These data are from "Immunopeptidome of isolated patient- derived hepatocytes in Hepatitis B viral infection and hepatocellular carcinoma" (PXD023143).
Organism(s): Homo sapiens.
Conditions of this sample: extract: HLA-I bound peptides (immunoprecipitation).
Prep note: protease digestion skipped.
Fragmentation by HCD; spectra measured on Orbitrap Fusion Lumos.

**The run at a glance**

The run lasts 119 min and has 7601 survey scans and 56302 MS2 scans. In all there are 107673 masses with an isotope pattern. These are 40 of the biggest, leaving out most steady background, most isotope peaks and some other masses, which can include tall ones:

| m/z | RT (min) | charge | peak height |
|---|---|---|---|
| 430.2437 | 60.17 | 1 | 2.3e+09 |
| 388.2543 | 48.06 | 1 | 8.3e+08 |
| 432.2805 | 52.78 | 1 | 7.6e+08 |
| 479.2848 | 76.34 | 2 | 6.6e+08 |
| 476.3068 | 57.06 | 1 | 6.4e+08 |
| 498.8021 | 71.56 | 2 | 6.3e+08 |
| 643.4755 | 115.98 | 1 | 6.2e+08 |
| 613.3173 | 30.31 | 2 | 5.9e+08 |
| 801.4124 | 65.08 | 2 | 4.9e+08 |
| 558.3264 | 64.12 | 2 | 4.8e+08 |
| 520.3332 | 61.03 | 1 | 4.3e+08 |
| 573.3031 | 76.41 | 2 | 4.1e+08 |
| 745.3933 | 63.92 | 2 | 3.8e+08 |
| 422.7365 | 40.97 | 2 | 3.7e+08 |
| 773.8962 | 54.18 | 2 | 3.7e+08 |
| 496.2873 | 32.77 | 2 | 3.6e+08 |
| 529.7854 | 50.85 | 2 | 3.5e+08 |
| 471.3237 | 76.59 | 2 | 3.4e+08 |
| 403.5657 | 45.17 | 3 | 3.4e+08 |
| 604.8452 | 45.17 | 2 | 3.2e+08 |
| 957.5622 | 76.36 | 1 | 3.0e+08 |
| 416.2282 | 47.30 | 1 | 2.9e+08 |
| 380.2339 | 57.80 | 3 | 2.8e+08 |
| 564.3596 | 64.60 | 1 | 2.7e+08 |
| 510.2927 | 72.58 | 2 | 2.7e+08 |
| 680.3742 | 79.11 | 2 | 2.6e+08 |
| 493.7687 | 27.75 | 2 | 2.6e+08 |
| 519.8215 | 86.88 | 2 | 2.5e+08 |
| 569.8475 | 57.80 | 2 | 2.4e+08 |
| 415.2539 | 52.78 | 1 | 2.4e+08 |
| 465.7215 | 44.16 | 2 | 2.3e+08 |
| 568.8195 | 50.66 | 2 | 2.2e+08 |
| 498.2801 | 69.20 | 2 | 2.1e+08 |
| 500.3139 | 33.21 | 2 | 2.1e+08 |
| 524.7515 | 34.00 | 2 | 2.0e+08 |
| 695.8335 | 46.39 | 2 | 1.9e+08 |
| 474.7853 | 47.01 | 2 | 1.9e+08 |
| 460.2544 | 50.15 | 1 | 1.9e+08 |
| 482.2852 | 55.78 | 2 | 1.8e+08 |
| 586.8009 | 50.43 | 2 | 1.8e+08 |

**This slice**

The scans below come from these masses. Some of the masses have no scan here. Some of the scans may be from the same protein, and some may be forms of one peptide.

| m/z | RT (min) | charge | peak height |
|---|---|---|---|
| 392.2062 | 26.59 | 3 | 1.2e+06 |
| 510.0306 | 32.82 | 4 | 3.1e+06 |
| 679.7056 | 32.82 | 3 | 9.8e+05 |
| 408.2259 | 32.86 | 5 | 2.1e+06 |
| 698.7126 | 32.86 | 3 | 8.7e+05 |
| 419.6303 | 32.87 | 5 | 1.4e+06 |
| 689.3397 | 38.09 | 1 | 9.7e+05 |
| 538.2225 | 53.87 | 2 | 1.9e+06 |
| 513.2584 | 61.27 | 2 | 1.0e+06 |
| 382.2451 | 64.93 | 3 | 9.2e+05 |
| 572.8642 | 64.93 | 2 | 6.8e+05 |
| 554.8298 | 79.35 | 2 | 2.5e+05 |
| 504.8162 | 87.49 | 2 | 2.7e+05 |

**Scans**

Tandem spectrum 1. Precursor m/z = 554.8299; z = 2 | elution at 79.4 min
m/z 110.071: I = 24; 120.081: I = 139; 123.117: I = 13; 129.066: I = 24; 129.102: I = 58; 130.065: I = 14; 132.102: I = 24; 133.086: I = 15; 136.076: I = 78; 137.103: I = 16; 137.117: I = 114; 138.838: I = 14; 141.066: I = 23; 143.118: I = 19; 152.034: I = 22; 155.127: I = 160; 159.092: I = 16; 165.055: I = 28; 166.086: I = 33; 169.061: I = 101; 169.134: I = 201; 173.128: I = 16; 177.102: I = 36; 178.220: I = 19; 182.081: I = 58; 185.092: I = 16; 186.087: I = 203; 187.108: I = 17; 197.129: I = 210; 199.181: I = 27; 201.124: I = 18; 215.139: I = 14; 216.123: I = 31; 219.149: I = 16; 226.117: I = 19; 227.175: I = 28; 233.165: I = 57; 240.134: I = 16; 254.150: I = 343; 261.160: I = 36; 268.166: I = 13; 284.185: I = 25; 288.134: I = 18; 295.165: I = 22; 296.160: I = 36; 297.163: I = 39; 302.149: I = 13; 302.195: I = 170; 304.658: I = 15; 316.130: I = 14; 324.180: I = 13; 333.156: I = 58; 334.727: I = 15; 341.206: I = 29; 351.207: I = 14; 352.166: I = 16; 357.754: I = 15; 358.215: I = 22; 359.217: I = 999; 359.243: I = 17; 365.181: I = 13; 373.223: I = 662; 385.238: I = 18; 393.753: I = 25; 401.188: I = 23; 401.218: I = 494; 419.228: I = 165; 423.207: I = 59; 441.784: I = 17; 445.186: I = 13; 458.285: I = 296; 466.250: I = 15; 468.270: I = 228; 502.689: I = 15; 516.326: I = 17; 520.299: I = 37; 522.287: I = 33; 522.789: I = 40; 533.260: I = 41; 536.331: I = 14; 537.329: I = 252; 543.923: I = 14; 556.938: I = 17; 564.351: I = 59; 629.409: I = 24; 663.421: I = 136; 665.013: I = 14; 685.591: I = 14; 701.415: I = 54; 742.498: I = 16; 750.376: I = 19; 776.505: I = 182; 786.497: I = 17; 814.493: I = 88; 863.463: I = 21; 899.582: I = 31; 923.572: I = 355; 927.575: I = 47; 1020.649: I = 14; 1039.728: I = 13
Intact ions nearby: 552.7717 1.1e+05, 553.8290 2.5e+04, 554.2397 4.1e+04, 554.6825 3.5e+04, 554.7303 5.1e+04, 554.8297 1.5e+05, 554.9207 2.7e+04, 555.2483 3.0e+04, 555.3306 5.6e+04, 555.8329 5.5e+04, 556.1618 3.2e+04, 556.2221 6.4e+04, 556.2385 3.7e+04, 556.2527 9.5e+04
What each peak is: {"y1 +Y": 182.081, "y2 +I": 295.165, "y4 +RI": 564.351, "y5 +V": 663.421, "y6 +L": 776.505, "y7 +F": 923.572, "b2 +GQ": 186.087, "b3 +F": 333.156, "b6 +LVR": 701.415, "b6^2+": 351.207, "b7 +I": 814.493, "b8 +I": 927.575, "b2-NH3": 169.061, "b3-NH3": 316.130, "a7": 786.497, "a8": 899.582, "internal FLVR": 516.326, "imm F": 120.081, "imm Y": 136.076}
Proposed peptides:
- GQFLVRIIY - 0.99
From: Guanylate cyclase soluble subunit beta-1 (GUCY1B1, Q02153)

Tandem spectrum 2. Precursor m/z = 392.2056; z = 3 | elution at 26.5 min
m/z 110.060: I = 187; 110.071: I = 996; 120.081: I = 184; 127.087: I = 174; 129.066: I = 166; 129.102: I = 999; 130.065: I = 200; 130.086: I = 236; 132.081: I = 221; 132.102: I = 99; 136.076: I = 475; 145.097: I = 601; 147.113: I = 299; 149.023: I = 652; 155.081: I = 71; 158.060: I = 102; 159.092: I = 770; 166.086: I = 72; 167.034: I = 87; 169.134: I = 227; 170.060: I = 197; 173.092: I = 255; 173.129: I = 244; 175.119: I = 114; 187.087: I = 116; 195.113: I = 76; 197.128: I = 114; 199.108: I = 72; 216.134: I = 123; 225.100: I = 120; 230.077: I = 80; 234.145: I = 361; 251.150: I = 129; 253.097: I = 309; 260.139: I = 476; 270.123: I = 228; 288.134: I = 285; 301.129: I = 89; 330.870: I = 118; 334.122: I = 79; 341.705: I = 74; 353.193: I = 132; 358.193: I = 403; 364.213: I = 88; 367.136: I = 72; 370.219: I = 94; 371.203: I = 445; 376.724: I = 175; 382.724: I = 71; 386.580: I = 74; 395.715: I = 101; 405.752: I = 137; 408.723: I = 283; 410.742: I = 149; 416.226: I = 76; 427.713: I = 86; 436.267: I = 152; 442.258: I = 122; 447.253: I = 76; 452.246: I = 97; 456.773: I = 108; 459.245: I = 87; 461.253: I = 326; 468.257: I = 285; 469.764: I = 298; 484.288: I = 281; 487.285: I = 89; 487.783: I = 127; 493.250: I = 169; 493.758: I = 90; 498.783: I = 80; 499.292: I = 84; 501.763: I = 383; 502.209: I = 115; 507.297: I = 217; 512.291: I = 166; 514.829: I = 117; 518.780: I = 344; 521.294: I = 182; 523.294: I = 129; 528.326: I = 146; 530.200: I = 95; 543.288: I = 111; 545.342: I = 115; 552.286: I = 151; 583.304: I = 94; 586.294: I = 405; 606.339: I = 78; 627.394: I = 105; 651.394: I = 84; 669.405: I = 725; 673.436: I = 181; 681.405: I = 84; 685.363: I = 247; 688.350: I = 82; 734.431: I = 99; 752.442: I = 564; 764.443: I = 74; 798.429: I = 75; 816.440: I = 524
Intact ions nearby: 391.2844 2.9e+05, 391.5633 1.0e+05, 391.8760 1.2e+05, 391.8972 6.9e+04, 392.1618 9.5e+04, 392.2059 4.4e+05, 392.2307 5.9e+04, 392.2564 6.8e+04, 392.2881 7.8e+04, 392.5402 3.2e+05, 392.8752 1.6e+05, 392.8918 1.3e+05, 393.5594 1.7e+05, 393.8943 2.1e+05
What each peak is: {"y1 +K": 147.113, "y2 +S": 234.145, "y3 +H": 371.203, "y4 +I": 484.288, "y6 +GK": 669.405, "y7 +M[Oxidation]": 816.440, "y7^2+": 408.723, "y8^2+ +W": 501.763, "y9^2+ +T": 552.286, "b2 +AT": 173.092, "y1-H2O": 129.102, "y1-NH3": 130.086, "y2-H2O": 216.134, "y3-H2O": 353.193, "y6-H2O": 651.394, "y7-CH4SO": 752.442, "y7-H2O": 798.429, "y7-CH4SO^2+": 376.724, "y8-CH4SO^2+": 469.764, "y8-NH3^2+": 493.250, "b2-H2O": 155.081, "a2": 145.097, "internal GKIH": 436.267, "imm H": 110.071, "imm W": 159.092}
Proposed peptides:
- ATWM[Oxidation]GKIHSK - 0.99
From: Xaa-Pro dipeptidase (PEPD, P12955)

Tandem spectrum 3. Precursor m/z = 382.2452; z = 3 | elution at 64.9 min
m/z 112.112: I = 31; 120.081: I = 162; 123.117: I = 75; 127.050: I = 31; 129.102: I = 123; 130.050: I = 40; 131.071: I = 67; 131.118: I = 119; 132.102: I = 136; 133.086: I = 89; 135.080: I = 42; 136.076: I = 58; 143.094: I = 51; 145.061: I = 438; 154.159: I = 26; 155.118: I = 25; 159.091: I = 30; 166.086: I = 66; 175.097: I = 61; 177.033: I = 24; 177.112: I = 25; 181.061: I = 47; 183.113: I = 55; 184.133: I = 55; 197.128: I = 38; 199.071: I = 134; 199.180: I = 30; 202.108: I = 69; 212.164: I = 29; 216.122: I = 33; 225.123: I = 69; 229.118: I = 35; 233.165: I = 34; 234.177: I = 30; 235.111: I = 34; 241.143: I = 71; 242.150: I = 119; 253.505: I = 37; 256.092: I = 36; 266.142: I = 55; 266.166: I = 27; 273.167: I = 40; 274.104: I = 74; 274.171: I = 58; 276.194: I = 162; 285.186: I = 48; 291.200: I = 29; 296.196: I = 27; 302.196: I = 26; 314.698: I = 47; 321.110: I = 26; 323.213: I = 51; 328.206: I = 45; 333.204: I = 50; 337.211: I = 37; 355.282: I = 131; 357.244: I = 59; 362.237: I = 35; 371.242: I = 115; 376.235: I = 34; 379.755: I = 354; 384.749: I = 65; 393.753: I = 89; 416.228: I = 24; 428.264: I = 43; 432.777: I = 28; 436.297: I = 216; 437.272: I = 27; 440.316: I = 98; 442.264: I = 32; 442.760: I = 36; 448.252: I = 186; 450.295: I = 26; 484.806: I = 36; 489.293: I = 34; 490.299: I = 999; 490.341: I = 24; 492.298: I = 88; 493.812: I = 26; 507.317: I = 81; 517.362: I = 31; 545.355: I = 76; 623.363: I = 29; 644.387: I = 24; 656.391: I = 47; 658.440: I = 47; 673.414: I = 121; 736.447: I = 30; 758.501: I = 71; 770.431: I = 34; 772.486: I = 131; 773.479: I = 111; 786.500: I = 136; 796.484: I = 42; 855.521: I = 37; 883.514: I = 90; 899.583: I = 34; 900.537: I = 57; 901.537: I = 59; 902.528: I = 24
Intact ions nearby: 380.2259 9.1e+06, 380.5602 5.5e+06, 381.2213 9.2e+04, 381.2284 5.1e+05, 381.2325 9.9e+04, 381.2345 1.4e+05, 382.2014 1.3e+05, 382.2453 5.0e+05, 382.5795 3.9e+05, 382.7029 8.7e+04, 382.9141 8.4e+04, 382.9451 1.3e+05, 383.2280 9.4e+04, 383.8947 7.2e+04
What each peak is: {"y1 +L": 132.102, "b2 +LQ": 242.150, "b5 +KRF": 673.414, "b5^2+": 337.211, "b6 +I": 786.500, "b6^2+": 393.753, "b7 +L": 899.583, "b7^2+": 450.295, "b8^2+ +N": 507.317, "y2-NH3": 229.118, "b2-NH3": 225.123, "b3-NH3^2+": 177.112, "b5-NH3": 656.391, "b5-H2O^2+": 328.206, "b6-H2O^2+": 384.749, "a6": 758.501, "imm F": 120.081}
Proposed peptides:
- LQKRFILNL - 0.98
From: Proteasome subunit beta type-2 (PSMB2, P49721)

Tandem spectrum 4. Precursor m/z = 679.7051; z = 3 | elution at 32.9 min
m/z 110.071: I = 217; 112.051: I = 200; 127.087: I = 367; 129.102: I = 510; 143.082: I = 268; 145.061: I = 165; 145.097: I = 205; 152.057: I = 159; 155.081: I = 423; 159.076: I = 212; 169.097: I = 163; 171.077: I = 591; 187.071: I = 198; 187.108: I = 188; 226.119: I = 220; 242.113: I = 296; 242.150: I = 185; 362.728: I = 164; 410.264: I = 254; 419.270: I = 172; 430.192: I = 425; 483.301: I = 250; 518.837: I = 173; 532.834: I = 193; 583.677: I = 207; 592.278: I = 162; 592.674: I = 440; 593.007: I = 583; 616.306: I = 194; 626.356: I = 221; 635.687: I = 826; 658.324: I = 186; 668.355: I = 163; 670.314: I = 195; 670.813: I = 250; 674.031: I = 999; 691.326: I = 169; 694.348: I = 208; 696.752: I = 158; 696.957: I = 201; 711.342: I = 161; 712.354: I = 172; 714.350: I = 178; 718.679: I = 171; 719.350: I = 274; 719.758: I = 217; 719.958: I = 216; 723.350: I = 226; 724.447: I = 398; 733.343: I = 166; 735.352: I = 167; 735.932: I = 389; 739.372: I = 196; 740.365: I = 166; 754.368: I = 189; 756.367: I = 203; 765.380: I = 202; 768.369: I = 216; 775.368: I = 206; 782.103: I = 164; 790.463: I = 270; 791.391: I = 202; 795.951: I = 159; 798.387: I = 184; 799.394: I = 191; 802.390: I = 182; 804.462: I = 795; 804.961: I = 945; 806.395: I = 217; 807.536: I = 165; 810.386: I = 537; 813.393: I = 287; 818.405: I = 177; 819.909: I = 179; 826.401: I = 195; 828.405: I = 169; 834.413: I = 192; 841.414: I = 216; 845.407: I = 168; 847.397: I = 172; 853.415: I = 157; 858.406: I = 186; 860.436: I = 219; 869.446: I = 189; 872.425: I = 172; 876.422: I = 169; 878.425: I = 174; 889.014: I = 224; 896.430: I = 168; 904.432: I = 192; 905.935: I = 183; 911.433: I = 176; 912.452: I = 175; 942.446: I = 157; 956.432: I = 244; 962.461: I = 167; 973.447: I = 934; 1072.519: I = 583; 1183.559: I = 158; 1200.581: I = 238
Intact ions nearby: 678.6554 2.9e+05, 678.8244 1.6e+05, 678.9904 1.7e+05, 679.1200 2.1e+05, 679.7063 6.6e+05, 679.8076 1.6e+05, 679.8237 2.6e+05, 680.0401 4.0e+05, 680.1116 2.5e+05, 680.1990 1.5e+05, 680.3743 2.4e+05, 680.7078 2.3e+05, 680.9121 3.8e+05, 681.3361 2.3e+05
What each peak is: {"y4": 430.192, "y6 +RH": 723.350, "y7 +S": 810.386, "y8 +Y": 973.447, "y9 +V": 1072.519, "y10 +Q": 1200.581, "b2 +IQ": 242.150, "b6": 724.447, "b6^2+": 362.728, "b7^2+ +I": 419.270, "b8^2+ +Q": 483.301, "b9^2+ +V": 532.834, "b12^2+ +YSR": 735.932, "b13^2+ +H": 804.462, "y8-NH3": 956.432, "y10-NH3": 1183.559, "y10-NH3^2+": 592.278, "b7-H2O^2+": 410.264, "b13-NH3^2+": 795.951, "parent-NH3^3+": 674.031, "imm H": 110.071, "b13^2+ iso1": 804.961}
Proposed peptides:
- IQRTPKIQVYSRHPAEN - 0.99
From: Beta-2-microglobulin (B2M, P61769)

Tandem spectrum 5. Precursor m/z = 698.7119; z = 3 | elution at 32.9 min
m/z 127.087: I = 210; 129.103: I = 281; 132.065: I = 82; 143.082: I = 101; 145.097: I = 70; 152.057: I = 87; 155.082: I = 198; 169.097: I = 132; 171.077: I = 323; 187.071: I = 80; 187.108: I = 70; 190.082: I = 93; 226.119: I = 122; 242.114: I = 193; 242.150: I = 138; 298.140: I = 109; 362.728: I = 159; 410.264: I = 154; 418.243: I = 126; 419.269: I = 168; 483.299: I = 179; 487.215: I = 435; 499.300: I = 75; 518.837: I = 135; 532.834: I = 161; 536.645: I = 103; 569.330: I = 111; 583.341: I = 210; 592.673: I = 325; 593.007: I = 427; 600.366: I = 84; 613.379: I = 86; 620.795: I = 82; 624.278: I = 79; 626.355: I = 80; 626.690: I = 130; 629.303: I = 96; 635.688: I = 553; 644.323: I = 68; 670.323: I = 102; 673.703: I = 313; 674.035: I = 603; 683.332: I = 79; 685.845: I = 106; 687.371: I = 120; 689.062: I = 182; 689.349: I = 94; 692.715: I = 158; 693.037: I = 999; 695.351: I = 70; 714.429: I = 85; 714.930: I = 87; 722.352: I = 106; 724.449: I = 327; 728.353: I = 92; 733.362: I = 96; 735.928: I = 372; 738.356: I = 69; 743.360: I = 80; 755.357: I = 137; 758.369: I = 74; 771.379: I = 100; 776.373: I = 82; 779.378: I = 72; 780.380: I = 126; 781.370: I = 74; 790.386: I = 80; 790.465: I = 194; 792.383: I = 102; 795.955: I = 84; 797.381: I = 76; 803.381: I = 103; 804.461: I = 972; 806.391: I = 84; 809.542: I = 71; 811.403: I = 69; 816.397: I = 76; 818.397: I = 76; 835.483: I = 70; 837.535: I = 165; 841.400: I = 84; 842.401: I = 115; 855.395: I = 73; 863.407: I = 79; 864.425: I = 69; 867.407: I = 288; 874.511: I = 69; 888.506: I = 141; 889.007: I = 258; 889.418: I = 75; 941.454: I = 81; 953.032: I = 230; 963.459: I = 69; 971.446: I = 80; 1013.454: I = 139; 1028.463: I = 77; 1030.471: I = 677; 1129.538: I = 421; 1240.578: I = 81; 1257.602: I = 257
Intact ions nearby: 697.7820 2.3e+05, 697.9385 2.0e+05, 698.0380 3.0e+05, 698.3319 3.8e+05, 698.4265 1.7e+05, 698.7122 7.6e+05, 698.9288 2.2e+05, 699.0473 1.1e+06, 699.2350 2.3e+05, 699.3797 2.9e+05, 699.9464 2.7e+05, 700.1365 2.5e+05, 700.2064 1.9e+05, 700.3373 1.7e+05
Against scan 4, this peptide measures about 57.02 Da heavier. Shared peaks include scan 4's b2, b6, b6^2+, b7^2+, b8^2+, b9^2+, b12^2+ and b13^2+. Moved by the same mass: that scan's y4 to 487.215 (y5 here), y6 to 780.380 (y7 here), y7 to 867.407 (y8 here), y8 to 1030.471 (y9 here), y9 to 1129.538 (y10 here).
What each peak is: {"y2 +NG": 190.082, "y5 +PAE": 487.215, "y6 +H": 624.278, "y7 +R": 780.380, "y8 +S": 867.407, "y9 +Y": 1030.471, "y10 +V": 1129.538, "y11 +Q": 1257.602, "y11^2+": 629.303, "y12^2+ +I": 685.845, "b2 +IQ": 242.150, "b4 +RT": 499.300, "b6 +PK": 724.449, "b6^2+": 362.728, "b7 +I": 837.535, "b7^2+": 419.269, "b8^2+ +Q": 483.299, "b9^2+ +V": 532.834, "b12^2+ +YSR": 735.928, "b13^2+ +H": 804.461, "b15^2+ +PA": 888.506, "b16^2+ +E": 953.032, "y9-NH3": 1013.454, "y11-NH3": 1240.578, "y11-NH3^2+": 620.795, "b7-H2O^2+": 410.264, "b13-NH3^2+": 795.955, "a7": 809.542, "parent-H2O^3+": 692.715, "parent-NH3^3+": 693.037, "internal PA": 169.097, "internal PAE": 298.140, "b15^2+ iso1": 889.007}
Proposed peptides:
- IQRTPKIQVYSRHPAENG - 0.99
From: Beta-2-microglobulin (B2M, P61769)

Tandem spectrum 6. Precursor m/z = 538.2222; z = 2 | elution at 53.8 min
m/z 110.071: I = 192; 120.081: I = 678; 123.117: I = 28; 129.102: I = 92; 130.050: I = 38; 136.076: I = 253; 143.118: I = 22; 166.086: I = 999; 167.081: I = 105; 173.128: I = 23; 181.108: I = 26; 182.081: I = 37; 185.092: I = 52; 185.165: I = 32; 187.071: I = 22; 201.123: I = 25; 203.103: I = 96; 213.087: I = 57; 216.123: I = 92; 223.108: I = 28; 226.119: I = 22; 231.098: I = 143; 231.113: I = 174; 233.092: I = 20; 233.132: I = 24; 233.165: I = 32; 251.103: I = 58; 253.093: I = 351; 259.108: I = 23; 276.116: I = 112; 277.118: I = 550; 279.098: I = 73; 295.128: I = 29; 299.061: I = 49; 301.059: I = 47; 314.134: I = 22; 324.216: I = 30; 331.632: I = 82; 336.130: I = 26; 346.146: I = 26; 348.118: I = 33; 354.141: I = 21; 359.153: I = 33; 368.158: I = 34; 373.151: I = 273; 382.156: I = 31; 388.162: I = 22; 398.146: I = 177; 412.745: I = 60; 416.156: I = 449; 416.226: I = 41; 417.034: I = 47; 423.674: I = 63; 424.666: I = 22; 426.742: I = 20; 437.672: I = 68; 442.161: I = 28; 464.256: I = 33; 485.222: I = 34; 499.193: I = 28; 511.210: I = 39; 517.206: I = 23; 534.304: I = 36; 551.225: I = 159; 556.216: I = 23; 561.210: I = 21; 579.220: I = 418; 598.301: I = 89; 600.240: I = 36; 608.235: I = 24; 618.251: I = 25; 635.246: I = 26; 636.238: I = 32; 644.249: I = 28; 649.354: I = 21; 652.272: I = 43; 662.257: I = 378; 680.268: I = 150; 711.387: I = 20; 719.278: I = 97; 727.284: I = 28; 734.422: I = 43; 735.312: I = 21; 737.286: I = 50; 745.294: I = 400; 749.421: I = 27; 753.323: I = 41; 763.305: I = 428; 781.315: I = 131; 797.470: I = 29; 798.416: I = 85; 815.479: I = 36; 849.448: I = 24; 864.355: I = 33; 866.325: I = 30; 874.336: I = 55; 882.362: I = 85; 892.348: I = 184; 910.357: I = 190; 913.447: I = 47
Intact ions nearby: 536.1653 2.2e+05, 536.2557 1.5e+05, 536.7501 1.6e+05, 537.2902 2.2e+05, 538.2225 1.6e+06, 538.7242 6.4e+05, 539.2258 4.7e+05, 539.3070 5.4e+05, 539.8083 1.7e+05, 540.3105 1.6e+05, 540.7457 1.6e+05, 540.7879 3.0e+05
What each peak is: {"y1 +F": 166.086, "y2 +E": 295.128, "b2 +HD": 253.093, "b3 +Y": 416.156, "b4 +Y": 579.220, "b5 +T": 680.268, "b6 +T": 781.315, "b7 +E": 910.357, "y2-H2O": 277.118, "b3-H2O": 398.146, "b4-H2O": 561.210, "b5-H2O": 662.257, "b5-H2O^2+": 331.632, "b6-H2O": 763.305, "b6-H2O^2+": 382.156, "b7-H2O": 892.348, "a3": 388.162, "a4": 551.225, "a5": 652.272, "a6": 753.323, "a7": 882.362, "internal TT-H2O": 185.092, "internal TT": 203.103, "internal TE-H2O": 213.087, "internal TE": 231.098, "internal DY-CO": 251.103, "internal DY": 279.098, "internal DYY": 442.161, "imm H": 110.071, "imm F": 120.081, "imm Y": 136.076}
Proposed peptides:
- HDYYTTEF - 0.98
From: ATP-dependent 6-phosphofructokinase, liver type (PFKL, P17858)

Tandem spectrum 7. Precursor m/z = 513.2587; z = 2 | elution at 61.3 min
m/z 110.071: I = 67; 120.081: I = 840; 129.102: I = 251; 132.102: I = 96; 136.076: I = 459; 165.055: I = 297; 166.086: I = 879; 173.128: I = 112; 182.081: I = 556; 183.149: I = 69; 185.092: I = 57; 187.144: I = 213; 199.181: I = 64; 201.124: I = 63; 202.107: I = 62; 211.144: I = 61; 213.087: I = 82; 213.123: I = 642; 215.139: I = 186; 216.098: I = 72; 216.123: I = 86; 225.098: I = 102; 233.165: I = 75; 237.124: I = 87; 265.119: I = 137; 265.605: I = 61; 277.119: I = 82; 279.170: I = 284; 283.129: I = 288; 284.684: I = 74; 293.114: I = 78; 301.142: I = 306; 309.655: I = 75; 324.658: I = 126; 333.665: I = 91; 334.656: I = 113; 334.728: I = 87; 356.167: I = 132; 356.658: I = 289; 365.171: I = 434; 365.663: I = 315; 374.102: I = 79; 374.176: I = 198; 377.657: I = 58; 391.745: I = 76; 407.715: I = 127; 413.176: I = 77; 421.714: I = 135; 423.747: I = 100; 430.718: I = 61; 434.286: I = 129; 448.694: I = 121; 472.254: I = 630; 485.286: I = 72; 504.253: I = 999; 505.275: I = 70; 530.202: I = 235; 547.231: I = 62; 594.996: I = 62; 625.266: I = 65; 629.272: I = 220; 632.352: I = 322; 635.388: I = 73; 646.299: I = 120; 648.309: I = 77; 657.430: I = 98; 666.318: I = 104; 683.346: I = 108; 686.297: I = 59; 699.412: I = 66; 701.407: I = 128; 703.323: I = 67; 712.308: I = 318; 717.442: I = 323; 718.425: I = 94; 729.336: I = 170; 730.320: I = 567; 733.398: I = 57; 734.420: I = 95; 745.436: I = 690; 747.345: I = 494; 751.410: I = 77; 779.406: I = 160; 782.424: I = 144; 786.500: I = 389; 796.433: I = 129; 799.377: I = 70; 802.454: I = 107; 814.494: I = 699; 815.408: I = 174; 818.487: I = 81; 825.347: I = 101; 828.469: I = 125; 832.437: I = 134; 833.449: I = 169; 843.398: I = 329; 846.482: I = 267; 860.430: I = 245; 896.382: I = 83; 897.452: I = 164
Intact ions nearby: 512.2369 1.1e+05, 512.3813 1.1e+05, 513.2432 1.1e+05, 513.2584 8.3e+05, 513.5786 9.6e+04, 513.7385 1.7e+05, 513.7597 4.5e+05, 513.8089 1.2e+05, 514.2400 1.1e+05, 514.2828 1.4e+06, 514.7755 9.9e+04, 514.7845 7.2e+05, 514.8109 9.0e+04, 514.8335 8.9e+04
What each peak is: {"y1 +F": 166.086, "y2 +L": 279.170, "y5 +RVT": 635.388, "y6 +M[Oxidation]": 782.424, "y7 +D": 897.452, "b4": 547.231, "b5 +V": 646.299, "b6 +T": 747.345, "b6^2+": 374.176, "b7 +L": 860.430, "b7^2+": 430.718, "y6-CH4SO": 718.425, "y7-CH4SO": 833.449, "b3-NH3": 374.102, "b4-NH3": 530.202, "b4-NH3^2+": 265.605, "b5-NH3": 629.272, "b6-CH4SO": 683.346, "b6-H2O": 729.336, "b6-NH3": 730.320, "b6-H2O^2+": 365.171, "b6-NH3^2+": 365.663, "b7-CH4SO": 796.433, "b7-NH3": 843.398, "b7-H2O^2+": 421.714, "a2": 216.098, "a7": 832.437, "parent-H2O^2+": 504.253, "imm F": 120.081}
Proposed peptides:
- QDM[Oxidation]RVTLF - 0.99
From: T-cell leukemia translocation-altered gene protein (TCTA, P57738)

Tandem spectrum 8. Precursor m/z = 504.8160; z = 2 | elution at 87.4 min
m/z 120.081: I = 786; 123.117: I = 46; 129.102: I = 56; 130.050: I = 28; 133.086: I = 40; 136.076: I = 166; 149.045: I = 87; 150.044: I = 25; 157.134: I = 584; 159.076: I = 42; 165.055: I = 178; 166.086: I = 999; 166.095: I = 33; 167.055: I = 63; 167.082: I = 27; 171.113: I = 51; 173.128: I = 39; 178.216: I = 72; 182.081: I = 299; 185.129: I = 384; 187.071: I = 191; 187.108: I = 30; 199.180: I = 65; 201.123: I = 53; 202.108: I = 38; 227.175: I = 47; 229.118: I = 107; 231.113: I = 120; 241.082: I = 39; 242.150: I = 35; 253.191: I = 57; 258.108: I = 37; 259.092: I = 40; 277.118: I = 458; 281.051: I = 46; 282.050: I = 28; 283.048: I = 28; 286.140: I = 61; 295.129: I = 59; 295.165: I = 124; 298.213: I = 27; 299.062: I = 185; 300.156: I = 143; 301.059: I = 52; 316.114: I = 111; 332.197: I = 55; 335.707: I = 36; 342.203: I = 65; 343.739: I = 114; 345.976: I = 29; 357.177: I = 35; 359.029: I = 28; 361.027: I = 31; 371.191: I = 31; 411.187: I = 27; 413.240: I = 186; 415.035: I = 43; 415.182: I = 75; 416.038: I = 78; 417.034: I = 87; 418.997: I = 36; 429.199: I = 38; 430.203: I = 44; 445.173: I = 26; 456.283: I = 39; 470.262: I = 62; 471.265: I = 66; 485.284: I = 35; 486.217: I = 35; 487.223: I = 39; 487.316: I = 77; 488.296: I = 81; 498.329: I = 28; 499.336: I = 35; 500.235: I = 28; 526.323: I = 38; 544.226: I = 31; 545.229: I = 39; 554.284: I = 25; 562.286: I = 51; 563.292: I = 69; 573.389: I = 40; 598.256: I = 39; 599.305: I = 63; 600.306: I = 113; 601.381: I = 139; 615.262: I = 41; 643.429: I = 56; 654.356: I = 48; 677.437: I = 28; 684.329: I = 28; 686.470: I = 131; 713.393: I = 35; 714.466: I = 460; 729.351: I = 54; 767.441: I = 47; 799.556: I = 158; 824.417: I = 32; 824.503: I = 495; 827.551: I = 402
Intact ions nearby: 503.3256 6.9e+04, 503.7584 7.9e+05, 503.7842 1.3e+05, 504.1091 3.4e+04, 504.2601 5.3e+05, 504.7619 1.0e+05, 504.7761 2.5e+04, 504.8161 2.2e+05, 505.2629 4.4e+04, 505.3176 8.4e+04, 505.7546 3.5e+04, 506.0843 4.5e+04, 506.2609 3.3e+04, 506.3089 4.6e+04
What each peak is: {"y1 +Y": 182.081, "y2 +L": 295.165, "y5 +RIL": 677.437, "y6 +F": 824.503, "b2 +AI": 185.129, "b3 +F": 332.197, "b4 +R": 488.296, "b5 +I": 601.381, "b6 +L": 714.466, "b7 +L": 827.551, "a2": 157.134, "a5": 573.389, "a6": 686.470, "a7": 799.556, "imm F": 120.081, "imm Y": 136.076}
Proposed peptides:
- AIFRILLY - 0.99
From: Lipopolysaccharide-responsive and beige-like anchor protein (LRBA, P50851)

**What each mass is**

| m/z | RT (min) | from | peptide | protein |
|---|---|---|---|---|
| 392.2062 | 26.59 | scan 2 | ATWM[Oxidation]GKIHSK | PEPD |
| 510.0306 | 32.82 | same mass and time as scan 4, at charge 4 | IQRTPKIQVYSRHPAEN | B2M |
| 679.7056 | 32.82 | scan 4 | IQRTPKIQVYSRHPAEN | B2M |
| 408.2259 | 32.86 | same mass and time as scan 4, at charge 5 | IQRTPKIQVYSRHPAEN | B2M |
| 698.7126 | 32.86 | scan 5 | IQRTPKIQVYSRHPAENG | B2M |
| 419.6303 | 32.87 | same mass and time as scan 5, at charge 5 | IQRTPKIQVYSRHPAENG | B2M |
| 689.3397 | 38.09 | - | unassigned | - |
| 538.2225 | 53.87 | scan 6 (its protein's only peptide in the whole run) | HDYYTTEF | PFKL (rests on one peptide) |
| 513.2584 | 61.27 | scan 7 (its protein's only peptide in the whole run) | QDM[Oxidation]RVTLF | TCTA (rests on one peptide) |
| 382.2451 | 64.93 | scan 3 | LQKRFILNL | PSMB2 |
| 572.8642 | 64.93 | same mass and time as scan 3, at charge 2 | LQKRFILNL | PSMB2 |
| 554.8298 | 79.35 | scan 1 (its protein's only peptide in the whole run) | GQFLVRIIY | GUCY1B1 (rests on one peptide) |
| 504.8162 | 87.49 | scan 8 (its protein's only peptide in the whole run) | AIFRILLY | LRBA (rests on one peptide) |

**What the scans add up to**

- Scans 4 and 5: 2 peptides of Beta-2-microglobulin (B2M, P61769). These scans cover residues 21-38 of its 119 residues.